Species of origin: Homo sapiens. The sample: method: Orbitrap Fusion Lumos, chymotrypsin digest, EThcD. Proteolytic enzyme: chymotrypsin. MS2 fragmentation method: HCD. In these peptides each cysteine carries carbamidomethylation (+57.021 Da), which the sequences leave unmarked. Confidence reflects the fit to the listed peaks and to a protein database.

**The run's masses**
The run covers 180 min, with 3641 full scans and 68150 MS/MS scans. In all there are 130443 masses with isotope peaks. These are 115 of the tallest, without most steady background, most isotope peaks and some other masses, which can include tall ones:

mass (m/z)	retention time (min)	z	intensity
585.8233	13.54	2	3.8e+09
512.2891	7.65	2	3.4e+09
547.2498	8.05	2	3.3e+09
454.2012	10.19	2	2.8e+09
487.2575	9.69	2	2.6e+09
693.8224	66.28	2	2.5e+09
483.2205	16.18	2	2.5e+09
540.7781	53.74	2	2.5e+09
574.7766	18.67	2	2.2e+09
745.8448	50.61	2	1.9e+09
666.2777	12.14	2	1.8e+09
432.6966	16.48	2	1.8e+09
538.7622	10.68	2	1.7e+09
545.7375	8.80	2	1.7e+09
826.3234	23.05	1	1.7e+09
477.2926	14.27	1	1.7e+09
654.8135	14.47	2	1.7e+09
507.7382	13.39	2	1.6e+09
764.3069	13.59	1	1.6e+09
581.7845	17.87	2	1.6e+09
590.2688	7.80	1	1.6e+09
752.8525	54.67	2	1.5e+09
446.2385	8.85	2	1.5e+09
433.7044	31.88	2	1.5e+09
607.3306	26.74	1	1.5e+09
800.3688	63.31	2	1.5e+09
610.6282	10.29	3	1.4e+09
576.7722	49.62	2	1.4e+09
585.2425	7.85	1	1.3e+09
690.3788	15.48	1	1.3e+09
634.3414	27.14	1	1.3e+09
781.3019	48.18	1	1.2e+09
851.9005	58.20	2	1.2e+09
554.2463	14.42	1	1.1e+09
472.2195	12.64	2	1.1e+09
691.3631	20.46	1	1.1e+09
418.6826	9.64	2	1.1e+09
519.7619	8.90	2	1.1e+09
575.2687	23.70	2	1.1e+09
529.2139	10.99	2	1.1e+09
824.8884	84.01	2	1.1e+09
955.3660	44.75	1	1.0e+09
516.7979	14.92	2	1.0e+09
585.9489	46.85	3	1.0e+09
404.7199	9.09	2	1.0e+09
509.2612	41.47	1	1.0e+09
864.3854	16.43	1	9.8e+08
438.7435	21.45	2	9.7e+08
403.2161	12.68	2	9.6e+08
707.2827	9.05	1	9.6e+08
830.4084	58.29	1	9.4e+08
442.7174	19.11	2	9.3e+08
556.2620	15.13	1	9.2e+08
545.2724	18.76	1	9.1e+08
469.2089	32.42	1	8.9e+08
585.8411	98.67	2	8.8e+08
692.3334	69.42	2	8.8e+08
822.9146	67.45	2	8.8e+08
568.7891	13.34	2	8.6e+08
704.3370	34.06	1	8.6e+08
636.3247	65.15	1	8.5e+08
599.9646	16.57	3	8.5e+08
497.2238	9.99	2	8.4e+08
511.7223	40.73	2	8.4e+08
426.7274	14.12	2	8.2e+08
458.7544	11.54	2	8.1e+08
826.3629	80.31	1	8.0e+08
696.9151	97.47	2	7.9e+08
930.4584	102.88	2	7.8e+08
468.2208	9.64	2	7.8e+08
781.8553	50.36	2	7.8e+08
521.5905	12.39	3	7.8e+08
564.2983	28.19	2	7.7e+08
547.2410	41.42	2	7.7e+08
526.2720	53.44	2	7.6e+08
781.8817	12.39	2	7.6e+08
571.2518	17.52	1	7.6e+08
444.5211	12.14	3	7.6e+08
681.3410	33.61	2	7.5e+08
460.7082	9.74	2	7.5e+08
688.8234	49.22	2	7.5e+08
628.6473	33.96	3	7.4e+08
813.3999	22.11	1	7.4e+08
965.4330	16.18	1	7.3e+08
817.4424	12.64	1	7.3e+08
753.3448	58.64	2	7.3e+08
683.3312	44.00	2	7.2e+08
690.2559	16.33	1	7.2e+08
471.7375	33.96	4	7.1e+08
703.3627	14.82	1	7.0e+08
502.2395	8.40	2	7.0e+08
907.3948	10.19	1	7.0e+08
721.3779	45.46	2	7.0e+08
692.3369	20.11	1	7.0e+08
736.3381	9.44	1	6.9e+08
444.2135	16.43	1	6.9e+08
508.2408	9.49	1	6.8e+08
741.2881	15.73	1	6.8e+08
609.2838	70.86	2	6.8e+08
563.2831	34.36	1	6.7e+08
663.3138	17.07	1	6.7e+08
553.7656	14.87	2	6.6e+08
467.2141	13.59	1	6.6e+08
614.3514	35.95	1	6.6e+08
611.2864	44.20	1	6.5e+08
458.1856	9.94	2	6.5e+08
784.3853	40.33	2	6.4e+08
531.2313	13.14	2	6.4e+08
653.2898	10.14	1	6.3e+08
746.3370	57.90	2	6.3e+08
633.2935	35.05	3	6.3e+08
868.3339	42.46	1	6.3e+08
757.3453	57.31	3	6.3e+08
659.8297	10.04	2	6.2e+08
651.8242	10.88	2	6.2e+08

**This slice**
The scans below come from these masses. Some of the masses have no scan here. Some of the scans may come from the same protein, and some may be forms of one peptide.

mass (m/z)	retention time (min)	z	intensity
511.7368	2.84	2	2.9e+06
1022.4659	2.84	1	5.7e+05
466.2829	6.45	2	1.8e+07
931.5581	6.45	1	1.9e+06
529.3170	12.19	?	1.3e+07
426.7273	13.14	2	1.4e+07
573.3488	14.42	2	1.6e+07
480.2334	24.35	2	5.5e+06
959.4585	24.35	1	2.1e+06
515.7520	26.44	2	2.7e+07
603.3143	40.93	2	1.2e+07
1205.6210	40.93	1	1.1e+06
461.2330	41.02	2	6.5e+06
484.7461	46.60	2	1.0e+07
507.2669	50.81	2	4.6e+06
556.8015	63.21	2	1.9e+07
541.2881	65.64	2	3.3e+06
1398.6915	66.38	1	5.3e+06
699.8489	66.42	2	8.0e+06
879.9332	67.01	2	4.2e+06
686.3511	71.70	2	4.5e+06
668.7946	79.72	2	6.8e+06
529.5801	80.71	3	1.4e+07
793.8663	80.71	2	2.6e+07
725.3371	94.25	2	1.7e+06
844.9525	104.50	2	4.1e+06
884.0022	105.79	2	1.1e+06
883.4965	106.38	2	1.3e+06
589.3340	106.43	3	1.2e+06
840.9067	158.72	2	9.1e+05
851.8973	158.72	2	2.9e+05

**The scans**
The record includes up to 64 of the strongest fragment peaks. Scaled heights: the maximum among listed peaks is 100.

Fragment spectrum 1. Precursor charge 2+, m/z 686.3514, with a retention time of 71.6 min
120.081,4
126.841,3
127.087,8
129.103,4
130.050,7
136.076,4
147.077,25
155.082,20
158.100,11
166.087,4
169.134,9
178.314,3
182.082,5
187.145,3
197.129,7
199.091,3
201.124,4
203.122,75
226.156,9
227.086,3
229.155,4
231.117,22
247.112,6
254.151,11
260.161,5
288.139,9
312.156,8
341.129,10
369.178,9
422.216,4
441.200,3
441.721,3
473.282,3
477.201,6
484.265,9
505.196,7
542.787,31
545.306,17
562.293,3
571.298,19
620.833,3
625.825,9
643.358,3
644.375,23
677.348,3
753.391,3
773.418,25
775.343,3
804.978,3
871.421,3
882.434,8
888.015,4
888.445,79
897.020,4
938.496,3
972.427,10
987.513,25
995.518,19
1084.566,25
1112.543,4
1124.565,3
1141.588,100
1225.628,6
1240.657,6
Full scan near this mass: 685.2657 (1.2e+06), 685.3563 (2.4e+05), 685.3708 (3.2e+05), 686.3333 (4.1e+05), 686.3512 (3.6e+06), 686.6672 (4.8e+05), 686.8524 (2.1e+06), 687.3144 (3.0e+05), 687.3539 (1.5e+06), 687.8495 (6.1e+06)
Peaks accounted for: 147.077 -> y1+ +Q; 260.161 -> y2+ +L; 545.306 -> y4+ +RE; 644.375 -> y5+ +V; 773.418 -> y6+ +E; 888.445 -> y7+ +D; 987.513 -> y8+ +V; 1084.566 -> y9+ +P; 542.787 -> y9++; 1141.588 -> y10+ +G; 571.298 -> y10++; 1240.657 -> y11+ +V; 620.833 -> y11++; 231.117 -> b2+ +MV; 288.139 -> b3+ +G; 484.265 -> b5+ +PV; 1112.543 -> b10+; 1225.628 -> b11+ +L; 130.050 -> y1-NH3+; 871.421 -> y7-NH3+; 1124.565 -> y10-NH3+; 562.293 -> y10-H2O++; 203.122 -> a2+; 677.348 -> parent-H2O++; 127.087 -> internal GP-CO; 155.082 -> internal GP; 169.134 -> internal PV-CO; 197.129 -> internal PV; 254.151 -> internal VGP; 312.156 -> internal PVD; 369.178 -> internal GPVD; 441.200 -> internal PVDE
Assignment: MVGPVDEVRELQ (prob. 99%)
From: Cathepsin D (CTSD, P07339)

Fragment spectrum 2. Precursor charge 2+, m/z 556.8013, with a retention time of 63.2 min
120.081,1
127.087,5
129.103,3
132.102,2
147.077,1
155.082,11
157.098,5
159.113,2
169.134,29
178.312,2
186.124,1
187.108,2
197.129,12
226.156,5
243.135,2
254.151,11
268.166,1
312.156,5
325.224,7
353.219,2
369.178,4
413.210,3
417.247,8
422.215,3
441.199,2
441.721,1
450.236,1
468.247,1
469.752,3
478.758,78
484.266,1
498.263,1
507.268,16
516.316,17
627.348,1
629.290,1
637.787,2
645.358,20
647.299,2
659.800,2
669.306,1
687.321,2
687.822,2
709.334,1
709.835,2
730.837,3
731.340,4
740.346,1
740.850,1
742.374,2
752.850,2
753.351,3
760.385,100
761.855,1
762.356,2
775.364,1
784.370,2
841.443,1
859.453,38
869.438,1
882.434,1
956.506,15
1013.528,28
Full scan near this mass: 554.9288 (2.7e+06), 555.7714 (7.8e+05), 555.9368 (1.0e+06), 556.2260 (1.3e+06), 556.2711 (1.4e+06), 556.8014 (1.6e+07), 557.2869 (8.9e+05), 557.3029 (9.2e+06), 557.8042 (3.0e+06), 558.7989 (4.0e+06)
Peaks accounted for: 132.102 -> y1+ +L; 417.247 -> y3+ +RE; 516.316 -> y4+ +V; 645.358 -> y5+ +E; 760.385 -> y6+ +D; 859.453 -> y7+ +V; 956.506 -> y8+ +P; 478.758 -> y8++; 1013.528 -> y9+ +G; 507.268 -> y9++; 157.098 -> b2+ +VG; 254.151 -> b3+ +P; 353.219 -> b4+ +V; 468.247 -> b5+ +D; 243.135 -> y2-H2O+; 627.348 -> y5-H2O+; 742.374 -> y6-H2O+; 841.443 -> y7-H2O+; 469.752 -> y8-H2O++; 498.263 -> y9-H2O++; 450.236 -> b5-H2O+; 129.103 -> a2+; 226.156 -> a3+; 325.224 -> a4+; 127.087 -> internal GP-CO; 155.082 -> internal GP; 169.134 -> internal PV-CO; 197.129 -> internal PV; 312.156 -> internal PVD; 369.178 -> internal GPVD; 441.199 -> internal PVDE
Assignment: VGPVDEVREL (prob. 99%)
From: Cathepsin D (CTSD, P07339)

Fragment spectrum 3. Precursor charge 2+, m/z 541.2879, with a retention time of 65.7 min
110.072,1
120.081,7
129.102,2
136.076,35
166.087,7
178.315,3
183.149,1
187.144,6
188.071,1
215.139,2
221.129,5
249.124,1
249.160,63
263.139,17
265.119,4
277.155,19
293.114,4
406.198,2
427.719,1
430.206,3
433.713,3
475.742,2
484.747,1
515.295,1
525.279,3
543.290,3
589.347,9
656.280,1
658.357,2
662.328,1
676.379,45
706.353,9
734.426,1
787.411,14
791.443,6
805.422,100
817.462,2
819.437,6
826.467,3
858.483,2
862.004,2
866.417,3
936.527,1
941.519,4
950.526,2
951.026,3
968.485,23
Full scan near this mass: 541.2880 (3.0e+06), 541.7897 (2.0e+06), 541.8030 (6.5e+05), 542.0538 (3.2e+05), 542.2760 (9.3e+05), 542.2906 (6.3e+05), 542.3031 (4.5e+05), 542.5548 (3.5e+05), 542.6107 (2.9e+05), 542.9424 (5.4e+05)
Peaks accounted for: 166.087 -> y1+ +F; 263.139 -> y2+ +P; 589.347 -> y5+ +GRI; 676.379 -> y6+ +S; 805.422 -> y7+ +E; 968.485 -> y8+ +Y; 484.747 -> y8++; 277.155 -> b2+ +LY; 406.198 -> b3+ +E; 706.353 -> b6+ +SGR; 819.437 -> b7+ +I; 515.295 -> y4-NH3+; 787.411 -> y7-H2O+; 475.742 -> y8-H2O++; 249.160 -> a2+; 791.443 -> a7+; 265.119 -> internal YE-CO; 293.114 -> internal YE; 430.206 -> internal ESGR; 120.081 -> immonium F; 136.076 -> immonium Y
Assignment: LYESGRIPF (prob. 99%)
From: Sushi domain-containing protein 2 (SUSD2, Q9UGT4)

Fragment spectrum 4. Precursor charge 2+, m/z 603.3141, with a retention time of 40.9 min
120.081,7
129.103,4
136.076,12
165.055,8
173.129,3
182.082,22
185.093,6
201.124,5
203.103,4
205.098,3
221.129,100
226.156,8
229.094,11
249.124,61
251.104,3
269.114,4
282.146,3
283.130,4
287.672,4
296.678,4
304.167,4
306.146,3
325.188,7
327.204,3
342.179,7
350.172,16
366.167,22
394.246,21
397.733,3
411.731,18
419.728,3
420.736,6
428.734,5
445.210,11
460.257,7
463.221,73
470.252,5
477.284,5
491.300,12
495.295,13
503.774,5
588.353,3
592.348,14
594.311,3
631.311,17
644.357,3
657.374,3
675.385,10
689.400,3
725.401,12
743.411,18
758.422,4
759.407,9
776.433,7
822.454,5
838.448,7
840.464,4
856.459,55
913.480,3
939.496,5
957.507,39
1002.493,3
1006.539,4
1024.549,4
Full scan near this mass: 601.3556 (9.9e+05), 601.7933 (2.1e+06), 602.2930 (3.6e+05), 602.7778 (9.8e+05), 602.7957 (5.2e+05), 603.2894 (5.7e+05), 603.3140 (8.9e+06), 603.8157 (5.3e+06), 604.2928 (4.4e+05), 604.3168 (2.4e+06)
Peaks accounted for: 182.082 -> y1+ +Y; 269.114 -> y2+ +S; 366.167 -> y3+ +P; 463.221 -> y4+ +P; 631.311 -> y6+ +PA; 759.407 -> y7+ +K; 856.459 -> y8+ +P; 428.734 -> y8++; 957.507 -> y9+ +T; 249.124 -> b2+ +TF; 350.172 -> b3+ +T; 743.411 -> b7+; 840.464 -> b8+ +P; 420.736 -> b8++; 1024.549 -> b10+ +PS; 251.104 -> y2-H2O+; 445.210 -> y4-H2O+; 838.448 -> y8-H2O+; 419.728 -> y8-H2O++; 939.496 -> y9-H2O+; 470.252 -> y9-H2O++; 725.401 -> b7-H2O+; 822.454 -> b8-H2O+; 411.731 -> b8-H2O++; 460.257 -> b9-H2O++; 1006.539 -> b10-H2O+; 503.774 -> b10-H2O++; 221.129 -> a2+; 594.311 -> parent-H2O++; 185.093 -> internal PS; 226.156 -> internal PK; 282.146 -> internal PPS; 327.204 -> internal TPK; 394.246 -> internal PKPA; 491.300 -> internal PKPAP; 588.353 -> internal PKPAPP; 120.081 -> immonium F; 136.076 -> immonium Y
Assignment: TFTPKPAPPSY (prob. 99%)
From: Sushi domain-containing protein 2 (SUSD2, Q9UGT4)

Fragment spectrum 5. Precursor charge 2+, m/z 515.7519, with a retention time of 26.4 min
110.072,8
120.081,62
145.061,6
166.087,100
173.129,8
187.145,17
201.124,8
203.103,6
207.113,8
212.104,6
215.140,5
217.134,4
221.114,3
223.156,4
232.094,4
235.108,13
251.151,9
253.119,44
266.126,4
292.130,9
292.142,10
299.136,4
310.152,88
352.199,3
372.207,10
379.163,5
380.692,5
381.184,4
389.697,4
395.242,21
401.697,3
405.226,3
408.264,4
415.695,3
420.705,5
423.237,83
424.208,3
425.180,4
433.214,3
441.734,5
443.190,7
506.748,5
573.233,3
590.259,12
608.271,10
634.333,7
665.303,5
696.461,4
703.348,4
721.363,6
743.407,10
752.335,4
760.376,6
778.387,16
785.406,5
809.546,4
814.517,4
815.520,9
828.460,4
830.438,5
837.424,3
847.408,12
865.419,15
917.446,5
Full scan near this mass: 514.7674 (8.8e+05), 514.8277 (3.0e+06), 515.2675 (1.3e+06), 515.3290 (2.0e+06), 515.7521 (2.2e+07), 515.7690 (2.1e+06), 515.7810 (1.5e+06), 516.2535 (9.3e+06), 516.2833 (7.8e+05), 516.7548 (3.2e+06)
Peaks accounted for: 166.087 -> y1+ +F; 253.119 -> y2+ +S; 608.271 -> y6+; 310.152 -> b3+ +ATH; 423.237 -> b4+ +I; 634.333 -> b6+ +PN; 721.363 -> b7+ +S; 778.387 -> b8+ +G; 389.697 -> b8++; 865.419 -> b9+ +S; 433.214 -> b9++; 235.108 -> y2-H2O+; 292.130 -> y3-H2O+; 379.163 -> y4-H2O+; 590.259 -> y6-H2O+; 420.705 -> y8-H2O++; 292.142 -> b3-H2O+; 405.226 -> b4-H2O+; 703.348 -> b7-H2O+; 760.376 -> b8-H2O+; 380.692 -> b8-H2O++; 381.184 -> b8-NH3++; 847.408 -> b9-H2O+; 424.208 -> b9-H2O++; 395.242 -> a4+; 837.424 -> a9+; 506.748 -> parent-H2O++; 145.061 -> internal SG; 212.104 -> internal PN; 223.156 -> internal HI-CO; 232.094 -> internal SGS; 251.151 -> internal HI; 299.136 -> internal PNS; 352.199 -> internal THI; 443.190 -> internal PNSGS; 110.072 -> immonium H; 120.081 -> immonium F
Assignment: ATHIPNSGSF (prob. 99%)
From: Sushi domain-containing protein 2 (SUSD2, Q9UGT4)

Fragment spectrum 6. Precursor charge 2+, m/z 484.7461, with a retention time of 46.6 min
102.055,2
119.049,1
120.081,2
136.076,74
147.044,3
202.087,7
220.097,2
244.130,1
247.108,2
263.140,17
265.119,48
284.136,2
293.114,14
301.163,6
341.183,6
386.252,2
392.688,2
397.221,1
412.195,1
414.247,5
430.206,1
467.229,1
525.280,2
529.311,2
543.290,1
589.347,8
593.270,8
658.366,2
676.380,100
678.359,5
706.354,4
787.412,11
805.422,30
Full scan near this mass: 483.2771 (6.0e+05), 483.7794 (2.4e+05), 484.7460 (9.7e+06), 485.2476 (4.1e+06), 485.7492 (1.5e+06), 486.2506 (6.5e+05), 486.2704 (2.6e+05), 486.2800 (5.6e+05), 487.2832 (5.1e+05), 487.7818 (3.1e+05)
Against scan 3, this peptide measures about 113.08 Da lighter. Recurring here: scan 3's y2+, y5+, y6+ and y7+. Shifted by that mass: that scan's b3+ to 293.114 (b2+ here), b6+ to 593.270 (b5+ here), b7+ to 706.354 (b6+ here).
Peaks accounted for: 263.140 -> y2+ +PF; 589.347 -> y5+ +GRI; 676.380 -> y6+ +S; 805.422 -> y7+ +E; 293.114 -> b2+ +YE; 593.270 -> b5+ +SGR; 706.354 -> b6+ +I; 658.366 -> y6-H2O+; 787.412 -> y7-H2O+; 265.119 -> a2+; 678.359 -> a6+; 301.163 -> internal SGR; 414.247 -> internal SGRI; 430.206 -> internal ESGR; 102.055 -> immonium E; 120.081 -> immonium F; 136.076 -> immonium Y
Assignment: YESGRIPF (prob. 99%)
From: Sushi domain-containing protein 2 (SUSD2, Q9UGT4)

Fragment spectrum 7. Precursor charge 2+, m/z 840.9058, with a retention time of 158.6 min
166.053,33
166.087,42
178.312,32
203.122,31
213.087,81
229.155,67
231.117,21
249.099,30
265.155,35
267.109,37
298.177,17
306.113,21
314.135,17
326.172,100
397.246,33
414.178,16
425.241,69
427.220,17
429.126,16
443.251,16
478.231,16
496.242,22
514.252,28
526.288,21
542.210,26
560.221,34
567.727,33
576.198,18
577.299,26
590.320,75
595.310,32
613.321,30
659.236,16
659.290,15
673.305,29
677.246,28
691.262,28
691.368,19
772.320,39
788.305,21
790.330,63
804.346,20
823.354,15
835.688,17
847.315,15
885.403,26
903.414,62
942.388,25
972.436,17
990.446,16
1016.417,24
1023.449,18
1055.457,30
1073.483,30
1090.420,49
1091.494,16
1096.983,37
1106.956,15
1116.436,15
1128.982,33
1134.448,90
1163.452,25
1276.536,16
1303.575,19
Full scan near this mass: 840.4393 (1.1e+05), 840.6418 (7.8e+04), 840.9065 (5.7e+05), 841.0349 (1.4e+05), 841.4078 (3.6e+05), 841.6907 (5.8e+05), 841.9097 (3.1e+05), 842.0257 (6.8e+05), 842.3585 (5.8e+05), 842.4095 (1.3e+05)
Peaks accounted for: 166.087 -> y1+ +F; 265.155 -> y2+ +V; 590.320 -> y5+ +PDL; 691.368 -> y6+ +T; 231.117 -> b2+ +MV; 576.198 -> b5+ +DDD; 677.246 -> b6+ +T; 790.330 -> b7+ +L; 903.414 -> b8+ +I; 990.446 -> b9+ +S; 1091.494 -> b10+ +T; 1303.575 -> b12+ +PD; 659.236 -> b6-H2O+; 772.320 -> b7-H2O+; 885.403 -> b8-H2O+; 972.436 -> b9-H2O+; 1073.483 -> b10-H2O+; 203.122 -> a2+; 314.135 -> internal TPD; 326.172 -> internal PDL; 425.241 -> internal PDLV; 427.220 -> internal TPDL; 443.251 -> internal DTLI
Assignment: MVDDDTLISTPDLVF (prob. 99%)
From: Exostosin-like 2 (EXTL2, Q9UBQ6)

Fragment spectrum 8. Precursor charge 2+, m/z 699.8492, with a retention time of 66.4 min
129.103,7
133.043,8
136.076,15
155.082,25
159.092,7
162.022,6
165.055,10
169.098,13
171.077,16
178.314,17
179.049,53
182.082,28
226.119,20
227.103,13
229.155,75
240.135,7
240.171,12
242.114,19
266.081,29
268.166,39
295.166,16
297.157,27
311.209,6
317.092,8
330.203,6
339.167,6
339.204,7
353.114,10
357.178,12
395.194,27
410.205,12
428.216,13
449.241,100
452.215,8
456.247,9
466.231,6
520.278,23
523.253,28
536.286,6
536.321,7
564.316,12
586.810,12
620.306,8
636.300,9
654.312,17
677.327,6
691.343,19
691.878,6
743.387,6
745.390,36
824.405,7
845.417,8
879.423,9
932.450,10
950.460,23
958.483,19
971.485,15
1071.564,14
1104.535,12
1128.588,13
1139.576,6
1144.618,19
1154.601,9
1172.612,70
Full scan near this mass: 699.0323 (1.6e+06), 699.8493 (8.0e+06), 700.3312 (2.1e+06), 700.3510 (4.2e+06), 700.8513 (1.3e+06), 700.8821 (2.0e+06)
Peaks accounted for: 182.082 -> y1+ +Y; 295.166 -> y2+ +L; 449.241 -> y4+ +PG; 520.278 -> y5+ +A; 745.390 -> y7+ +PQ; 971.485 -> y9+ +PE; 1139.576 -> y11+ +PA; 357.178 -> b4+; 428.216 -> b5+ +A; 654.312 -> b7+ +PE; 879.423 -> b9+ +PQ; 950.460 -> b10+ +A; 1104.535 -> b12+ +PG; 171.077 -> b2-H2O+; 242.114 -> b3-H2O+; 339.167 -> b4-H2O+; 410.205 -> b5-H2O+; 636.300 -> b7-H2O+; 932.450 -> b10-H2O+; 691.343 -> parent-NH3++; 226.119 -> internal APG; 240.135 -> internal APA; 268.166 -> internal PGL; 297.157 -> internal PQA; 339.204 -> internal APGL; 395.194 -> internal PAPE; 452.215 -> internal PEPQ; 523.253 -> internal PEPQA; 564.316 -> internal PQAPGL; 620.306 -> internal PAPEPQ; 136.076 -> immonium Y
Assignment: TSAPAPEPQAPGLY (prob. 99%)

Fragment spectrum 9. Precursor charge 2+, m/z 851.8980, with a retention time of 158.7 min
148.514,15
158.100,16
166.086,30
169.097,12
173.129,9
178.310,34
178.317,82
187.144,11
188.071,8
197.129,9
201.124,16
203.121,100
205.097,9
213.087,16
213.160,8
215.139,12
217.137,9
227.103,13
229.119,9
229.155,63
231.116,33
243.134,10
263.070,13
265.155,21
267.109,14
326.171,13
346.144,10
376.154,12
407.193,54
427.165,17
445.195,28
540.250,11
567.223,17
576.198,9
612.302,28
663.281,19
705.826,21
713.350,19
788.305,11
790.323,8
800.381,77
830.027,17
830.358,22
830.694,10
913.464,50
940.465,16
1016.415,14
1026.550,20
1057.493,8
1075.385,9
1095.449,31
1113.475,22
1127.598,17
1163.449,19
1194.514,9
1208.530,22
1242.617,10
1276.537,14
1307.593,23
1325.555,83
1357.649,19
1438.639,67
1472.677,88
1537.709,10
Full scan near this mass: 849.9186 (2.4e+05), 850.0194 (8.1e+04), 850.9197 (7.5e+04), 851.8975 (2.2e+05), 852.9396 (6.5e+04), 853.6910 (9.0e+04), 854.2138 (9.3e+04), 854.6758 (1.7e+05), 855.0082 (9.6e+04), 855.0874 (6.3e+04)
Compared with scan 7, this peptide measures about 21.98 Da heavier. Recurring here: scan 7's b2+, b5+, b7+, y1+ and y2+. Moved by the same mass: that scan's b12+ to 1325.555, y5+ to 612.302, y6+ to 713.350.
Peaks accounted for: 166.086 -> y1+ +F; 265.155 -> y2+ +V; 612.302 -> y5+ +PD[Cation:Na]L; 713.350 -> y6+ +T; 800.381 -> y7+ +S; 913.464 -> y8+ +I; 1026.550 -> y9+ +L; 1127.598 -> y10+ +T; 1242.617 -> y11+ +D; 1357.649 -> y12+ +D; 1472.677 -> y13+ +D; 231.116 -> b2+ +MV; 346.144 -> b3+ +D; 576.198 -> b5+ +DD; 790.323 -> b7+ +TL; 1325.555 -> b12+; 1438.639 -> b13+ +L; 1537.709 -> b14+ +V; 203.121 -> a2+; 173.129 -> internal IS-CO; 187.144 -> internal TL-CO; 197.129 -> internal TL-H2O; 201.124 -> internal IS; 213.160 -> internal LV; 215.139 -> internal TL; 445.195 -> internal DDTL
Assignment: MVDDDTLISTPDLVF plus a sodium ion in place of a proton (+21.982 Da), site not determined (prob. 90%)
From: Exostosin-like 2 (EXTL2, Q9UBQ6)

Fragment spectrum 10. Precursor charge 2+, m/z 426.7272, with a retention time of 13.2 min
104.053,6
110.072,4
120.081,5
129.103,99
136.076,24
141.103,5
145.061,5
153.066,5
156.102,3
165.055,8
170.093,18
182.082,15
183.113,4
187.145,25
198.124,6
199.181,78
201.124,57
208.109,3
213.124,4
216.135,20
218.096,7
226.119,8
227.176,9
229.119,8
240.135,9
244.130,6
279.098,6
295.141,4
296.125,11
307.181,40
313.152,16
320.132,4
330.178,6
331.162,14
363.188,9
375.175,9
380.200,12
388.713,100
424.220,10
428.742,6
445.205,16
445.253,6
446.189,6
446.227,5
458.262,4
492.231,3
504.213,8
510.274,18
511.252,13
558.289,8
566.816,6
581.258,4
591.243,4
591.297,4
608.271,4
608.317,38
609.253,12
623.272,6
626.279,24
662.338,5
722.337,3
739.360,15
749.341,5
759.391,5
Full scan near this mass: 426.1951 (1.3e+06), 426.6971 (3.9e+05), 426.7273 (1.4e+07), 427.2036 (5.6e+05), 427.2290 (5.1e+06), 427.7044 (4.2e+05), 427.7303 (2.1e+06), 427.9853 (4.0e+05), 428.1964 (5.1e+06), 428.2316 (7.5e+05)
Peaks accounted for: 182.082 -> y1+ +Y; 296.125 -> y2+ +N; 424.220 -> y3+ +K; 511.252 -> y4+ +S; 626.279 -> y5+ +D; 739.360 -> y6+ +I; 227.176 -> b2+ +II; 279.098 -> y2-NH3+; 608.271 -> y5-H2O+; 609.253 -> y5-NH3+; 722.337 -> y6-NH3+; 199.181 -> a2+; 313.152 -> internal DSK-H2O; 330.178 -> internal SKN; 331.162 -> internal DSK; 445.205 -> internal DSKN; 136.076 -> immonium Y
Assignment: IIDSKNY (prob. 99%)
From: Sushi domain-containing protein 2 (SUSD2, Q9UGT4)

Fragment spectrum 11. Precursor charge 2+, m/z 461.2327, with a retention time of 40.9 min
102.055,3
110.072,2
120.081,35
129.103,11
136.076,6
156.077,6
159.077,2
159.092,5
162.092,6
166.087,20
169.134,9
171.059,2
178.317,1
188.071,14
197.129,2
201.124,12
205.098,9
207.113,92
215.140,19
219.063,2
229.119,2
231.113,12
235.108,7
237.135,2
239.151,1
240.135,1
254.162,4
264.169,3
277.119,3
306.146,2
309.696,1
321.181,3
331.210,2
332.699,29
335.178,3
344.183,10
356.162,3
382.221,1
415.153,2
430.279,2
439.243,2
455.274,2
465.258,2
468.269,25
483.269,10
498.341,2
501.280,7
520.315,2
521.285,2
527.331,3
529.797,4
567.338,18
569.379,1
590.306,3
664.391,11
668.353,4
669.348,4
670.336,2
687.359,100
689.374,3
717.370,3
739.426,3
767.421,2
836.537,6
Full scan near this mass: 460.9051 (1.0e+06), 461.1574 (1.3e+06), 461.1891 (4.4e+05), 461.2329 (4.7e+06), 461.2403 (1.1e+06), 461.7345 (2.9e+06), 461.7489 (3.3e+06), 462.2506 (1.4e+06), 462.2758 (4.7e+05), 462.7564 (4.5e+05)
Peaks accounted for: 205.098 -> y1+ +W; 306.146 -> y2+ +T; 590.306 -> y5+ +RAG; 687.359 -> y6+ +P; 344.183 -> y6++; 235.108 -> b2+ +SF; 717.370 -> b7+; 669.348 -> y6-H2O+; 670.336 -> y6-NH3+; 335.178 -> y6-H2O++; 207.113 -> a2+; 689.374 -> a7+; 159.077 -> internal GT; 254.162 -> internal PR; 382.221 -> internal PRAG; 483.269 -> internal PRAGT; 120.081 -> immonium F; 159.092 -> immonium W
Assignment: SFPRAGTW (prob. 95%)
From: Sushi domain-containing protein 2 (SUSD2, Q9UGT4)

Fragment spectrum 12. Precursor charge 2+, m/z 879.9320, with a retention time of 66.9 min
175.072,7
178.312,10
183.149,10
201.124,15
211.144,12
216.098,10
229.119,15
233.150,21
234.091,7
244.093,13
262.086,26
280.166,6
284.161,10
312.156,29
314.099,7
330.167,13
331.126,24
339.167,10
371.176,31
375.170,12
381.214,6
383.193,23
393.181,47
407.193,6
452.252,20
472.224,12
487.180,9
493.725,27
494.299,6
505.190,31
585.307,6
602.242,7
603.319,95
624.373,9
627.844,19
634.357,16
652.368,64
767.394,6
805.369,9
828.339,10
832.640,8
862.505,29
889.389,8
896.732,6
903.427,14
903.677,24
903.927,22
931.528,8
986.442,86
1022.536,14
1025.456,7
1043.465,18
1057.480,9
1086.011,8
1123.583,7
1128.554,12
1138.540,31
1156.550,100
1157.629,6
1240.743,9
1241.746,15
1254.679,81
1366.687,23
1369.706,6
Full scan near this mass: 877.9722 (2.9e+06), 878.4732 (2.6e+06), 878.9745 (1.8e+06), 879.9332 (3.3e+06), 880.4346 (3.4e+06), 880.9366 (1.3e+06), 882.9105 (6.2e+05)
Peaks accounted for: 233.150 -> y2+ +TL; 393.181 -> y3+ +C; 603.319 -> y5+ +PI; 931.528 -> y8+ +KSI; 1157.629 -> y10+ +PE; 1254.679 -> y11+ +P; 627.844 -> y11++; 1369.706 -> y12+ +D; 175.072 -> b2+ +SS; 505.190 -> b5+ +SQD; 602.242 -> b6+ +P; 828.339 -> b8+ +PE; 1043.465 -> b10+ +KS; 1156.550 -> b11+ +I; 1366.687 -> b13+ +PI; 375.170 -> y3-H2O+; 585.307 -> y5-H2O+; 244.093 -> b3-H2O+; 487.180 -> b5-H2O+; 1025.456 -> b10-H2O+; 1138.540 -> b11-H2O+; 1128.554 -> a11+; 183.149 -> internal IP-CO; 201.124 -> internal SI; 211.144 -> internal IP; 216.098 -> internal SQ; 234.091 -> internal CT-CO; 262.086 -> internal CT; 331.126 -> internal SQD; 371.176 -> internal PIC; 452.252 -> internal PPEK; 472.224 -> internal PICT; 652.368 -> internal PPEKSI
Assignment: SSSQDPPEKSIPICTL (prob. 99%)
From: Ubiquitin-like modifier-activating enzyme 1 (UBA1, P22314)

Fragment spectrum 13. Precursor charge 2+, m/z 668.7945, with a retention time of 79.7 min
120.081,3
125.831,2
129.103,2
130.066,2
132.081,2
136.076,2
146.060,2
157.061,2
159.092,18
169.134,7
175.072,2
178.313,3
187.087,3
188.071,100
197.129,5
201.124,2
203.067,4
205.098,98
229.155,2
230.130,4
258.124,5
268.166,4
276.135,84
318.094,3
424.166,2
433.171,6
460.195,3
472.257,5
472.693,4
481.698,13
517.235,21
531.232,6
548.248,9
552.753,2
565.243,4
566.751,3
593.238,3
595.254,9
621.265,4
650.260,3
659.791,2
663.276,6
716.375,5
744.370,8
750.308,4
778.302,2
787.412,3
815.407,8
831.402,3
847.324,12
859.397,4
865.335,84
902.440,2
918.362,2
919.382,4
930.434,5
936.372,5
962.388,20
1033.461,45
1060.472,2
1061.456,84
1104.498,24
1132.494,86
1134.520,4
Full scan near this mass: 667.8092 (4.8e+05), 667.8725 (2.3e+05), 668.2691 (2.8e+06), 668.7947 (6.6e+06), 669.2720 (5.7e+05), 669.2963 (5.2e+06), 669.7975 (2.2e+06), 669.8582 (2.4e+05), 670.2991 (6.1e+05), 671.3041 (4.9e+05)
Peaks accounted for: 205.098 -> y1+ +W; 276.135 -> y2+ +A; 472.257 -> y4+ +PV; 1134.520 -> y9+; 203.067 -> b2+ +SD; 318.094 -> b3+ +D; 621.265 -> b5+ +FR; 750.308 -> b6+ +E; 865.335 -> b7+ +D; 433.171 -> b7++; 962.388 -> b8+ +P; 481.698 -> b8++; 1061.456 -> b9+ +V; 531.232 -> b9++; 1132.494 -> b10+ +A; 566.751 -> b10++; 187.087 -> y1-H2O+; 258.124 -> y2-H2O+; 847.324 -> b7-H2O+; 424.166 -> b7-H2O++; 472.693 -> b8-H2O++; 175.072 -> a2+; 1033.461 -> a9+; 1104.498 -> a10+; 659.791 -> parent-H2O++; 169.134 -> internal PV-CO; 197.129 -> internal PV; 268.166 -> internal PVA; 548.248 -> internal DFRE; 120.081 -> immonium F; 159.092 -> immonium W
Assignment: SDDFREDPVAW (prob. 99%)
From: Sushi domain-containing protein 2 (SUSD2, Q9UGT4)

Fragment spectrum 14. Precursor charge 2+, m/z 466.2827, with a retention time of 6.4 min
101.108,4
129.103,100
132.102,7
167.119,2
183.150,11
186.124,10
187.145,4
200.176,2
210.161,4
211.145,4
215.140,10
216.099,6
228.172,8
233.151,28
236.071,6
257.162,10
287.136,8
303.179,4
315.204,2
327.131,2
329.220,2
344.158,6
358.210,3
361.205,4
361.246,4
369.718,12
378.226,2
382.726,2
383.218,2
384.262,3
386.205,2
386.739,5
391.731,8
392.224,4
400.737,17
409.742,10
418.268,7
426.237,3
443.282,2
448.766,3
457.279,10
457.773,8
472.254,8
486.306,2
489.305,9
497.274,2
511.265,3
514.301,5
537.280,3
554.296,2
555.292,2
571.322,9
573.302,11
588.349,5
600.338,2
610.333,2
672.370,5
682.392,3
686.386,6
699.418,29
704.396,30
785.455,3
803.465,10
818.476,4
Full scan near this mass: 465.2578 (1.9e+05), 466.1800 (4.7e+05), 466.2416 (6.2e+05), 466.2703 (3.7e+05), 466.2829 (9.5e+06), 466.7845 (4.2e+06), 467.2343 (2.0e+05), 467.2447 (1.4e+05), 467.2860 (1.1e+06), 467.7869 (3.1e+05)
Peaks accounted for: 132.102 -> y1+ +L; 233.151 -> y2+ +T; 361.246 -> y3+ +K; 418.268 -> y4+ +G; 489.305 -> y5+ +A; 704.396 -> y7+ +SQ; 803.465 -> y8+ +V; 228.172 -> b2+ +KV; 315.204 -> b3+ +S; 514.301 -> b5+ +QA; 571.322 -> b6+ +G; 699.418 -> b7+ +K; 400.737 -> b8++ +T; 215.140 -> y2-H2O+; 600.338 -> y6-NH3+; 686.386 -> y7-H2O+; 785.455 -> y8-H2O+; 210.161 -> b2-H2O+; 211.145 -> b2-NH3+; 426.237 -> b4-NH3+; 497.274 -> b5-NH3+; 554.296 -> b6-NH3+; 682.392 -> b7-NH3+; 391.731 -> b8-H2O++; 392.224 -> b8-NH3++; 101.108 -> a1+; 200.176 -> a2+; 486.306 -> a5+; 457.279 -> parent-H2O++; 457.773 -> parent-NH3++; 186.124 -> internal GK; 216.099 -> internal SQ; 257.162 -> internal AGK; 287.136 -> internal SQA; 344.158 -> internal SQAG; 358.210 -> internal AGKT; 386.205 -> internal VSQA
Assignment: KVSQAGKTL (prob. 99%)
From: Cathepsin D (CTSD, P07339)

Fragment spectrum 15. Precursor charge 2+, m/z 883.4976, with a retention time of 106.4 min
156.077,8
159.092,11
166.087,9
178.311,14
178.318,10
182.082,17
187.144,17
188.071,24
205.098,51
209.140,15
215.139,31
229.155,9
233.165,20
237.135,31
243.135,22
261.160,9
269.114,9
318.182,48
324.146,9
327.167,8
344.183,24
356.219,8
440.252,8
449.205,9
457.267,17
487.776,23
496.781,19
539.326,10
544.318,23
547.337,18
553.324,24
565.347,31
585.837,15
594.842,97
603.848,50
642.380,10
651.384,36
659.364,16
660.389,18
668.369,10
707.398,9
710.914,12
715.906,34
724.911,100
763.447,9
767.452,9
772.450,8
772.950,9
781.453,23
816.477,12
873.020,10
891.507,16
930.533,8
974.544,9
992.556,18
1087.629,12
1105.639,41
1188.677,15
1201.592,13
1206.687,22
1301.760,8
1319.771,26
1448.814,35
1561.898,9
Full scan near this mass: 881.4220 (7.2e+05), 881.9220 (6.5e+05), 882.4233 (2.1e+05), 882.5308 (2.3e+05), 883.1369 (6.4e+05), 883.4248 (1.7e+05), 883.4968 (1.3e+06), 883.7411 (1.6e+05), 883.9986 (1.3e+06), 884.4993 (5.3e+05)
Peaks accounted for: 205.098 -> y1+ +W; 318.182 -> y2+ +L; 237.135 -> b2+ +HV; 565.347 -> b5+ +KSL; 763.447 -> b7+ +PT; 891.507 -> b8+ +Q; 992.556 -> b9+ +T; 496.781 -> b9++; 1105.639 -> b10+ +I; 553.324 -> b10++; 1206.687 -> b11+ +T; 603.848 -> b11++; 1319.771 -> b12+ +I; 660.389 -> b12++; 1448.814 -> b13+ +E; 724.911 -> b13++; 1561.898 -> b14+ +L; 781.453 -> b14++; 547.337 -> b5-H2O+; 974.544 -> b9-H2O+; 487.776 -> b9-H2O++; 1087.629 -> b10-H2O+; 544.318 -> b10-H2O++; 1188.677 -> b11-H2O+; 594.842 -> b11-H2O++; 1301.760 -> b12-H2O+; 651.384 -> b12-H2O++; 715.906 -> b13-H2O++; 772.450 -> b14-H2O++; 209.140 -> a2+; 187.144 -> internal TI-CO; 215.139 -> internal TI; 243.135 -> internal IE; 327.167 -> internal PTQ; 344.183 -> internal TIE; 356.219 -> internal IEL; 440.252 -> internal LPTQ; 457.267 -> internal ITIE; 159.092 -> immonium W; 772.950 -> b14-H2O++ M+1
Assignment: HVKSLPTQTITIELW (prob. 99%)
From: Sushi domain-containing protein 2 (SUSD2, Q9UGT4)

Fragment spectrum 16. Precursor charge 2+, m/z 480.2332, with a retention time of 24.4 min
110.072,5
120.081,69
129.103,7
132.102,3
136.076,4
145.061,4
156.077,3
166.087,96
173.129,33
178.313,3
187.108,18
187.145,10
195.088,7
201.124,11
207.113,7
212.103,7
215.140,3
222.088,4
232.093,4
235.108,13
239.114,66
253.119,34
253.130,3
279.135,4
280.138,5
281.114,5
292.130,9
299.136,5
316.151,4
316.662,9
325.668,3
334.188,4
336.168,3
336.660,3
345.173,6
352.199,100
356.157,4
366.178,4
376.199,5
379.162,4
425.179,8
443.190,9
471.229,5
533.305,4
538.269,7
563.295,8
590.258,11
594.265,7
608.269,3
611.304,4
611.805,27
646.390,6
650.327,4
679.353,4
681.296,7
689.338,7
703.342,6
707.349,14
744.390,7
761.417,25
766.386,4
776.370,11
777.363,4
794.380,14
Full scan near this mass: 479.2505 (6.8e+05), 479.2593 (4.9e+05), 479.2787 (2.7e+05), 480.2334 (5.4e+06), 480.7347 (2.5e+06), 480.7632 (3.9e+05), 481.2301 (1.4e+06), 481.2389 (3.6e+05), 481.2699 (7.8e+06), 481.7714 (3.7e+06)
Relative to scan 5, the neutral mass is about 71.04 Da lighter. Shared peaks include that scan's y1+, y2+ and y6+. Moved by the same mass: scan 5's b3+ to 239.114 (b2+ here), b4+ to 352.199 (b3+ here), b6+ to 563.295 (b5+ here), b7+ to 650.327 (b6+ here), b8+ to 707.349 (b7+ here).
Peaks accounted for: 166.087 -> y1+ +F; 253.119 -> y2+ +S; 608.269 -> y6+; 239.114 -> b2+ +TH; 352.199 -> b3+ +I; 563.295 -> b5+ +PN; 650.327 -> b6+ +S; 325.668 -> b6++; 707.349 -> b7+ +G; 794.380 -> b8+ +S; 235.108 -> y2-H2O+; 292.130 -> y3-H2O+; 379.162 -> y4-H2O+; 590.258 -> y6-H2O+; 703.342 -> y7-H2O+; 334.188 -> b3-H2O+; 316.662 -> b6-H2O++; 689.338 -> b7-H2O+; 345.173 -> b7-H2O++; 776.370 -> b8-H2O+; 679.353 -> a7+; 766.386 -> a8+; 471.229 -> parent-H2O++; 145.061 -> internal SG; 212.103 -> internal PN; 232.093 -> internal SGS; 299.136 -> internal PNS; 356.157 -> internal PNSG; 443.190 -> internal PNSGS; 110.072 -> immonium H; 120.081 -> immonium F
Assignment: THIPNSGSF (prob. 99%)
From: Sushi domain-containing protein 2 (SUSD2, Q9UGT4)

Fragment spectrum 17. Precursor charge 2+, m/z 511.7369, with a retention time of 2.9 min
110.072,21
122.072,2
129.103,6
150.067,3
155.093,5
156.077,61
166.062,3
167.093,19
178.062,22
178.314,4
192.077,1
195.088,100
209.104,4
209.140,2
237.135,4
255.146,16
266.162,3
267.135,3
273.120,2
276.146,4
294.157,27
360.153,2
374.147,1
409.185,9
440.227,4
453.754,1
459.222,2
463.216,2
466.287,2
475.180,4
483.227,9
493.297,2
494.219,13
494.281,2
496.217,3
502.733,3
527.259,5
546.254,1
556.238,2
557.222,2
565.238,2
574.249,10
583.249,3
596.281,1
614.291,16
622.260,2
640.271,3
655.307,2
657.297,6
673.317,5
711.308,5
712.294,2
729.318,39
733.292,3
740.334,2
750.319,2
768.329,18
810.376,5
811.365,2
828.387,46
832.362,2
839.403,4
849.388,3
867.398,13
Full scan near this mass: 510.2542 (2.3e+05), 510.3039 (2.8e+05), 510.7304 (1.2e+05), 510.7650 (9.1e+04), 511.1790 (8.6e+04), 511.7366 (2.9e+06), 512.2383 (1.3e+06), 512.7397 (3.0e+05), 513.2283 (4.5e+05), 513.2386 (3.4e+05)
Peaks accounted for: 156.077 -> y1+ +H; 255.146 -> y2+ +V; 440.227 -> y4+ +GQ; 527.259 -> y5+ +S; 614.291 -> y6+ +S; 729.318 -> y7+ +D; 828.387 -> y8+ +V; 483.227 -> y9++ +H; 195.088 -> b2+ +GH; 294.157 -> b3+ +V; 409.185 -> b4+ +D; 496.217 -> b5+ +S; 583.249 -> b6+ +S; 640.271 -> b7+ +G; 768.329 -> b8+ +Q; 867.398 -> b9+ +V; 237.135 -> y2-H2O+; 596.281 -> y6-H2O+; 711.308 -> y7-H2O+; 712.294 -> y7-NH3+; 810.376 -> y8-H2O+; 811.365 -> y8-NH3+; 276.146 -> b3-H2O+; 565.238 -> b6-H2O+; 622.260 -> b7-H2O+; 750.319 -> b8-H2O+; 849.388 -> b9-H2O+; 167.093 -> a2+; 266.162 -> a3+; 740.334 -> a8+; 839.403 -> a9+; 502.733 -> parent-H2O++; 273.120 -> internal SGQ; 360.153 -> internal SSGQ; 110.072 -> immonium H
Assignment: GHVDSSGQVH (prob. 99%)
From: Sushi domain-containing protein 2 (SUSD2, Q9UGT4)

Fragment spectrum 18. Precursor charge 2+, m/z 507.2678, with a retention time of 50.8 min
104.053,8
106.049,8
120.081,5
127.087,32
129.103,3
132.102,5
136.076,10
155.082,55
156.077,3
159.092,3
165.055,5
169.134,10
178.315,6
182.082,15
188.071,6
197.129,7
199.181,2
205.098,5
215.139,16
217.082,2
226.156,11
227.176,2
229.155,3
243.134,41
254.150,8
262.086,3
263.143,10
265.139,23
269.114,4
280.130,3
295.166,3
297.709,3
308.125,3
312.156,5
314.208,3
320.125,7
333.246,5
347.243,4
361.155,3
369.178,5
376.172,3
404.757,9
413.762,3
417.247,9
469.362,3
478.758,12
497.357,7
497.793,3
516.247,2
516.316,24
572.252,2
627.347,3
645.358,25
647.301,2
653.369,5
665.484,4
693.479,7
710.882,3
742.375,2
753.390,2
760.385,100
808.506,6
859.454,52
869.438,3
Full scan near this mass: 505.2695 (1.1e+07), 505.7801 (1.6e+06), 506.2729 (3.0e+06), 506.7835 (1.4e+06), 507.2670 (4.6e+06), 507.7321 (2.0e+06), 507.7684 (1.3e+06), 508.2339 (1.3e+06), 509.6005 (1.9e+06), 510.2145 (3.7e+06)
Compared with scan 2, this peptide measures about 99.07 Da lighter. The peaks in common include that scan's y1+, y3+, y4+, y5+, y6+, y7+ and y8++. Shifted by that mass: that scan's b3+ to 155.082 (b2+ here), b4+ to 254.150 (b3+ here), b5+ to 369.178 (b4+ here).
Peaks accounted for: 132.102 -> y1+ +L; 417.247 -> y3+ +RE; 516.316 -> y4+ +V; 645.358 -> y5+ +E; 760.385 -> y6+ +D; 859.454 -> y7+ +V; 478.758 -> y8++ +P; 155.082 -> b2+ +GP; 254.150 -> b3+ +V; 369.178 -> b4+ +D; 753.390 -> b7+ +EVR; 243.134 -> y2-H2O+; 627.347 -> y5-H2O+; 742.375 -> y6-H2O+; 127.087 -> a2+; 226.156 -> a3+; 169.134 -> internal PV-CO; 197.129 -> internal PV; 312.156 -> internal PVD
Assignment: GPVDEVREL (prob. 99%)
From: Cathepsin D (CTSD, P07339)

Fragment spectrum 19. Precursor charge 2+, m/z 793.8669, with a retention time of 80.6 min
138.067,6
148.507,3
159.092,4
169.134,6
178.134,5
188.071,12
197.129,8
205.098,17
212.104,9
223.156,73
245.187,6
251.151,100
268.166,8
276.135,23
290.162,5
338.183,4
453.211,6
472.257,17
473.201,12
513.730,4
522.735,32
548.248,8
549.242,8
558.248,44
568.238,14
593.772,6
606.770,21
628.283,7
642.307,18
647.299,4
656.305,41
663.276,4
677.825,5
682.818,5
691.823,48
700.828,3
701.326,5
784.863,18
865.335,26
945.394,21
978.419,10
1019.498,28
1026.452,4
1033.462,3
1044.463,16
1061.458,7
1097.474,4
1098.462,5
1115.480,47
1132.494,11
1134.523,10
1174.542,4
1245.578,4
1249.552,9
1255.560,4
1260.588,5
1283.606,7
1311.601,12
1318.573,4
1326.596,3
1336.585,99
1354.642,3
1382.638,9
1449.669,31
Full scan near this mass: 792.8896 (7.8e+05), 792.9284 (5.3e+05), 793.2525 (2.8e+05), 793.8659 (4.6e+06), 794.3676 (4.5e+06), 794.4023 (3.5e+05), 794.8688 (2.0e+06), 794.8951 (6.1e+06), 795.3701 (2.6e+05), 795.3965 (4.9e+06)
Compared with scan 13, the neutral mass is about 250.14 Da heavier. Shared peaks include scan 13's y1+, y2+, y4+ and y9+. Shifted by that mass, divided by the ion's charge: that scan's b2+ to 453.211 (b4+ here), b3+ to 568.238 (b5+ here), b7+ to 1115.480 (b9+ here), b7++ to 558.248 (b9++ here), b8++ to 606.770 (b10++ here).
Peaks accounted for: 205.098 -> y1+ +W; 276.135 -> y2+ +A; 472.257 -> y4+ +PV; 1019.498 -> y8+; 1134.523 -> y9+ +D; 1249.552 -> y10+ +D; 1336.585 -> y11+ +S; 1449.669 -> y12+ +L; 251.151 -> b2+ +HL; 338.183 -> b3+ +S; 453.211 -> b4+ +D; 568.238 -> b5+ +D; 1115.480 -> b9+; 558.248 -> b9++; 606.770 -> b10++ +P; 1311.601 -> b11+ +V; 656.305 -> b11++; 1382.638 -> b12+ +A; 691.823 -> b12++; 1318.573 -> y11-H2O+; 1097.474 -> b9-H2O+; 1098.462 -> b9-NH3+; 549.242 -> b9-H2O++; 647.299 -> b11-H2O++; 682.818 -> b12-H2O++; 223.156 -> a2+; 1283.606 -> a11+; 1354.642 -> a12+; 784.863 -> parent-H2O++; 169.134 -> internal PV-CO; 197.129 -> internal PV; 268.166 -> internal PVA; 548.248 -> internal DFRE; 159.092 -> immonium W
Assignment: HLSDDFREDPVAW (prob. 99%)
From: Sushi domain-containing protein 2 (SUSD2, Q9UGT4)

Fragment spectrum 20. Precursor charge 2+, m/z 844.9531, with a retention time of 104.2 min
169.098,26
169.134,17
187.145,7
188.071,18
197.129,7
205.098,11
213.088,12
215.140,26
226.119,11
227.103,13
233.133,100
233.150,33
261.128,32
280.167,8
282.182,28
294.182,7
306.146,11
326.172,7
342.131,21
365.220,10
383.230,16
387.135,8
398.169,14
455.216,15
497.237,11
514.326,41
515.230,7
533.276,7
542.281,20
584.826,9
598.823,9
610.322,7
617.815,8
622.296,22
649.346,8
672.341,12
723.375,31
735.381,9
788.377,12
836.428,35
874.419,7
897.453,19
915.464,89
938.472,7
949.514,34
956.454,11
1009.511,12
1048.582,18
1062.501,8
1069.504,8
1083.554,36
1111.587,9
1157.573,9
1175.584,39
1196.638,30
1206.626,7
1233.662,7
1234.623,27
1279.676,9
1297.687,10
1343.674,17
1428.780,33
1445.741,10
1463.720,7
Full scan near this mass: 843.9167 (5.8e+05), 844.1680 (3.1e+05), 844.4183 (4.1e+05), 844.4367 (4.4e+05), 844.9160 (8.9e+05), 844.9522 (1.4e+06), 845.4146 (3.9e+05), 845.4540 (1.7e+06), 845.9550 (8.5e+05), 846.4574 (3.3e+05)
Peaks accounted for: 233.150 -> y2+ +TL; 514.326 -> y5+ +PAI; 1428.780 -> y13+; 261.128 -> b2+ +M[Oxidation]I; 874.419 -> b7+; 1062.501 -> b9+ +ST; 1175.584 -> b10+ +L; 1343.674 -> b12+ +PA; 672.341 -> b12++; 215.140 -> y2-H2O+; 197.129 -> b2-CH4SO+; 294.182 -> b3-CH4SO+; 897.453 -> b8-CH4SO+; 1111.587 -> b10-CH4SO+; 1157.573 -> b10-H2O+; 1279.676 -> b12-CH4SO+; 233.133 -> a2+; 282.182 -> internal LPA; 383.230 -> internal TLPA; 387.135 -> internal PCE; 515.230 -> internal PCEK
Assignment: M[Oxidation]IPCEKVSTLPAITL (prob. 90%)
From: Cathepsin D (CTSD, P07339)
Probably co-isolated: ELPDGQVITIGNERF, charge 2, m/z 844.44; its peaks: 455.216 -> b4+; 622.296 -> y5+; 735.381 -> y6+; 836.428 -> y7+; 949.514 -> y8+; 1048.582 -> y9+; 1233.662 -> y11+; 1445.741 -> y13+

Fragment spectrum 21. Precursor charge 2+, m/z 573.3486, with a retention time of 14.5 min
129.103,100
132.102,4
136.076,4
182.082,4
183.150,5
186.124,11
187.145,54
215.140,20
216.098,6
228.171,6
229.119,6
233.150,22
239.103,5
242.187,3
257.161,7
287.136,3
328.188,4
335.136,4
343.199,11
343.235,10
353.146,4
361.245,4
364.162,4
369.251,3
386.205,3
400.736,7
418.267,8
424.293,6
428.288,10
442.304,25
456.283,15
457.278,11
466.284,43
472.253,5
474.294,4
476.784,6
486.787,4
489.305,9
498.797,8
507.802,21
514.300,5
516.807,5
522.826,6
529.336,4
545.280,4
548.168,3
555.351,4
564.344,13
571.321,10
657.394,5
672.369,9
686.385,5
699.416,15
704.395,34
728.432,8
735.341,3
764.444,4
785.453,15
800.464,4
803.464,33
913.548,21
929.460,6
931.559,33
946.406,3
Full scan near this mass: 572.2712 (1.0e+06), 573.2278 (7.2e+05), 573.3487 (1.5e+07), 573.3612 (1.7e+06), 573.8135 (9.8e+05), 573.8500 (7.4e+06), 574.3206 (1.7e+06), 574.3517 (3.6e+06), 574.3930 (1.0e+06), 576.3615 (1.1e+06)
Against scan 14, this peptide measures about 214.13 Da heavier. Recurring here: scan 14's y1+, y2+, y3+, y4+, y5+, y7+ and y8+. Shifted by that mass: scan 14's b2+ to 442.304 (b4+ here), b3+ to 529.336 (b5+ here), b5+ to 728.432 (b7+ here), b6+ to 785.453 (b8+ here), b7+ to 913.548 (b9+ here).
Peaks accounted for: 132.102 -> y1+ +L; 233.150 -> y2+ +T; 361.245 -> y3+ +K; 418.267 -> y4+ +G; 489.305 -> y5+ +A; 704.395 -> y7+ +SQ; 803.464 -> y8+ +V; 931.559 -> y9+ +K; 466.284 -> y9++; 522.826 -> y10++ +L; 215.140 -> b2+ +TL; 343.235 -> b3+ +K; 442.304 -> b4+ +V; 529.336 -> b5+ +S; 657.394 -> b6+ +Q; 728.432 -> b7+ +A; 785.453 -> b8+ +G; 913.548 -> b9+ +K; 457.278 -> b9++; 507.802 -> b10++ +T; 686.385 -> y7-H2O+; 424.293 -> b4-H2O+; 498.797 -> b10-H2O++; 187.145 -> a2+; 564.344 -> parent-H2O++; 186.124 -> internal GK; 216.098 -> internal SQ; 228.171 -> internal KV; 242.187 -> internal LK; 257.161 -> internal AGK; 287.136 -> internal SQA; 386.205 -> internal VSQA; 428.288 -> internal LKVS
Assignment: TLKVSQAGKTL (prob. 99%)
From: Cathepsin D (CTSD, P07339)

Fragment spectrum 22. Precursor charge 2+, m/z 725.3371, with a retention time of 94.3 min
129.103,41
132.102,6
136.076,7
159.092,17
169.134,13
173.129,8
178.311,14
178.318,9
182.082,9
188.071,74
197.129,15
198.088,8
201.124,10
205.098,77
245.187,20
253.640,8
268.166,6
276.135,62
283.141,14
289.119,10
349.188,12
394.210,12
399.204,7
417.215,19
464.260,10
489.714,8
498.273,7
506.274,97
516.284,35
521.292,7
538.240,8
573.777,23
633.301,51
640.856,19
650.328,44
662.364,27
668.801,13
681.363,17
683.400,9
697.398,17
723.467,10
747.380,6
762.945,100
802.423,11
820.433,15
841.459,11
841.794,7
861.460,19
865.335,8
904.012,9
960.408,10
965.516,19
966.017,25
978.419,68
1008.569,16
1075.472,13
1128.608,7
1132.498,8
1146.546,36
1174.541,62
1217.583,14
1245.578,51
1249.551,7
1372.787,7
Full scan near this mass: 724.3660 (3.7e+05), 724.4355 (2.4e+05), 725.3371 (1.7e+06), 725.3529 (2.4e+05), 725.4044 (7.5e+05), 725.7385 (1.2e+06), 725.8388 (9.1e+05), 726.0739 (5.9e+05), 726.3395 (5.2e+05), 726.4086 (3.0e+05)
Relative to scan 13, this peptide measures about 113.09 Da heavier. Shared peaks include that scan's y1+ and y2+. Moved by the same mass, divided by the ion's charge: scan 13's b7+ to 978.419 (b8+ here), b7++ to 489.714 (b8++ here), b8+ to 1075.472 (b9+ here), b8++ to 538.240 (b9++ here), b9+ to 1174.541 (b10+ here).
Peaks accounted for: 205.098 -> y1+ +W; 276.135 -> y2+ +A; 1249.551 -> y10+; 668.801 -> y11++ +S; 201.124 -> b2+ +LS; 978.419 -> b8+; 489.714 -> b8++; 1075.472 -> b9+ +P; 538.240 -> b9++; 1174.541 -> b10+ +V; 1245.578 -> b11+ +A; 960.408 -> b8-H2O+; 173.129 -> a2+; 1146.546 -> a10+; 1217.583 -> a11+; 268.166 -> internal PVA; 159.092 -> immonium W
Assignment: LSDDFREDPVAW (prob. 99%)
From: Sushi domain-containing protein 2 (SUSD2, Q9UGT4)

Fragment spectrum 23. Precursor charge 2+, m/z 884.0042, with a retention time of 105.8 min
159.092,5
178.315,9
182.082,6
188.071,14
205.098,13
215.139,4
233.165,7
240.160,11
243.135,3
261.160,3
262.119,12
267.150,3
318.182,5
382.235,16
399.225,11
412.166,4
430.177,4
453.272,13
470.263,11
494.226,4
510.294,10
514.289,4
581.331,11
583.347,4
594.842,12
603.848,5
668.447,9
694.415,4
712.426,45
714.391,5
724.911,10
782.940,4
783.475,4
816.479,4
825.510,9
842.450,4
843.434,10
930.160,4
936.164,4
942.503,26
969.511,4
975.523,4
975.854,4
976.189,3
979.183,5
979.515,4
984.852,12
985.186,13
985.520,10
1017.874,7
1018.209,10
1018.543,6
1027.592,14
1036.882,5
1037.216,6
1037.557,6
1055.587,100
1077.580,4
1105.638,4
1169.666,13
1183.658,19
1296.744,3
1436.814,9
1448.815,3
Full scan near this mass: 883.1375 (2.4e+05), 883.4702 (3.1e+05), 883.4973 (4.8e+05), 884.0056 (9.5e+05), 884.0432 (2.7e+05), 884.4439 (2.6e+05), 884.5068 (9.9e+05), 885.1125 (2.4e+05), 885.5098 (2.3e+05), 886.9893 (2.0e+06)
Peaks accounted for: 205.098 -> y1+ +W; 318.182 -> y2+ +L; 1105.638 -> b10+; 603.848 -> b11++ +T; 1448.815 -> b13+ +IE; 724.911 -> b13++; 975.523 -> b9-NH3+; 594.842 -> b11-H2O++; 159.092 -> immonium W
Assignment: HVKSLPTQTITIELW selected as M+1 (prob. 65%)
From: Sushi domain-containing protein 2 (SUSD2, Q9UGT4), if the peptide is right

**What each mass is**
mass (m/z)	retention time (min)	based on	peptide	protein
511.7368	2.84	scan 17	GHVDSSGQVH	SUSD2
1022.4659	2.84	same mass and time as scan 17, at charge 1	GHVDSSGQVH	SUSD2
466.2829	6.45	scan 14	KVSQAGKTL	CTSD
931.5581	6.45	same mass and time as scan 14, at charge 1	KVSQAGKTL	CTSD
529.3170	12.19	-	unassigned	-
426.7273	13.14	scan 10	IIDSKNY	SUSD2
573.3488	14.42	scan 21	TLKVSQAGKTL	CTSD
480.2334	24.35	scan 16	THIPNSGSF	SUSD2
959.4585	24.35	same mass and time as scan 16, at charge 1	THIPNSGSF	SUSD2
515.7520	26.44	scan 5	ATHIPNSGSF	SUSD2
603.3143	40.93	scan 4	TFTPKPAPPSY	SUSD2
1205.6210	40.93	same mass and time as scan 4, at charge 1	TFTPKPAPPSY	SUSD2
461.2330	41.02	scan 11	SFPRAGTW	SUSD2
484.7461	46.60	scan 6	YESGRIPF	SUSD2
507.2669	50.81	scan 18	GPVDEVREL	CTSD
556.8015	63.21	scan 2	VGPVDEVREL	CTSD
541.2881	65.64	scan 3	LYESGRIPF	SUSD2
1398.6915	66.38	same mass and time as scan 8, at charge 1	TSAPAPEPQAPGLY	-
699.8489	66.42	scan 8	TSAPAPEPQAPGLY	-
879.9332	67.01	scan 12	SSSQDPPEKSIPICTL	UBA1
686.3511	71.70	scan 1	MVGPVDEVRELQ	CTSD
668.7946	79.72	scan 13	SDDFREDPVAW	SUSD2
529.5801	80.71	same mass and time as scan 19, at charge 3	HLSDDFREDPVAW	SUSD2
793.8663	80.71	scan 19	HLSDDFREDPVAW	SUSD2
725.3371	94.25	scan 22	LSDDFREDPVAW	SUSD2
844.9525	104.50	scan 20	M[Oxidation]IPCEKVSTLPAITL	CTSD
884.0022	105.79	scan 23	HVKSLPTQTITIELW selected as M+1 (uncertain)	SUSD2, if the peptide is right
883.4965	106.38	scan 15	HVKSLPTQTITIELW	SUSD2
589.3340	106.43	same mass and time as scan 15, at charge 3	HVKSLPTQTITIELW	SUSD2
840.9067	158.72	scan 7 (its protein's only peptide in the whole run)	MVDDDTLISTPDLVF	EXTL2 (rests on one peptide)
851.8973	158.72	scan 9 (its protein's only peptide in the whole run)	MVDDDTLISTPDLVF and a sodium ion in place of a proton (+21.982 Da), position not fixed by the fragments	EXTL2 (rests on one peptide)

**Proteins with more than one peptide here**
- Scans 1, 2, 14, 18, 20 and 21: 6 peptides of Cathepsin D (CTSD, P07339). These scans cover residues 301-312, 326-340 and 355-365 of its 412 residues.
- Scans 3, 4, 5, 6, 10, 11, 13, 15, 16, 17, 19 and 22: 12 peptides of Sushi domain-containing protein 2 (SUSD2, Q9UGT4). These scans cover residues 105-114, 120-128, 137-144, 183-197, 221-241, 251-257 and 276-288 of its 822 residues. Scan 23 may belong here too.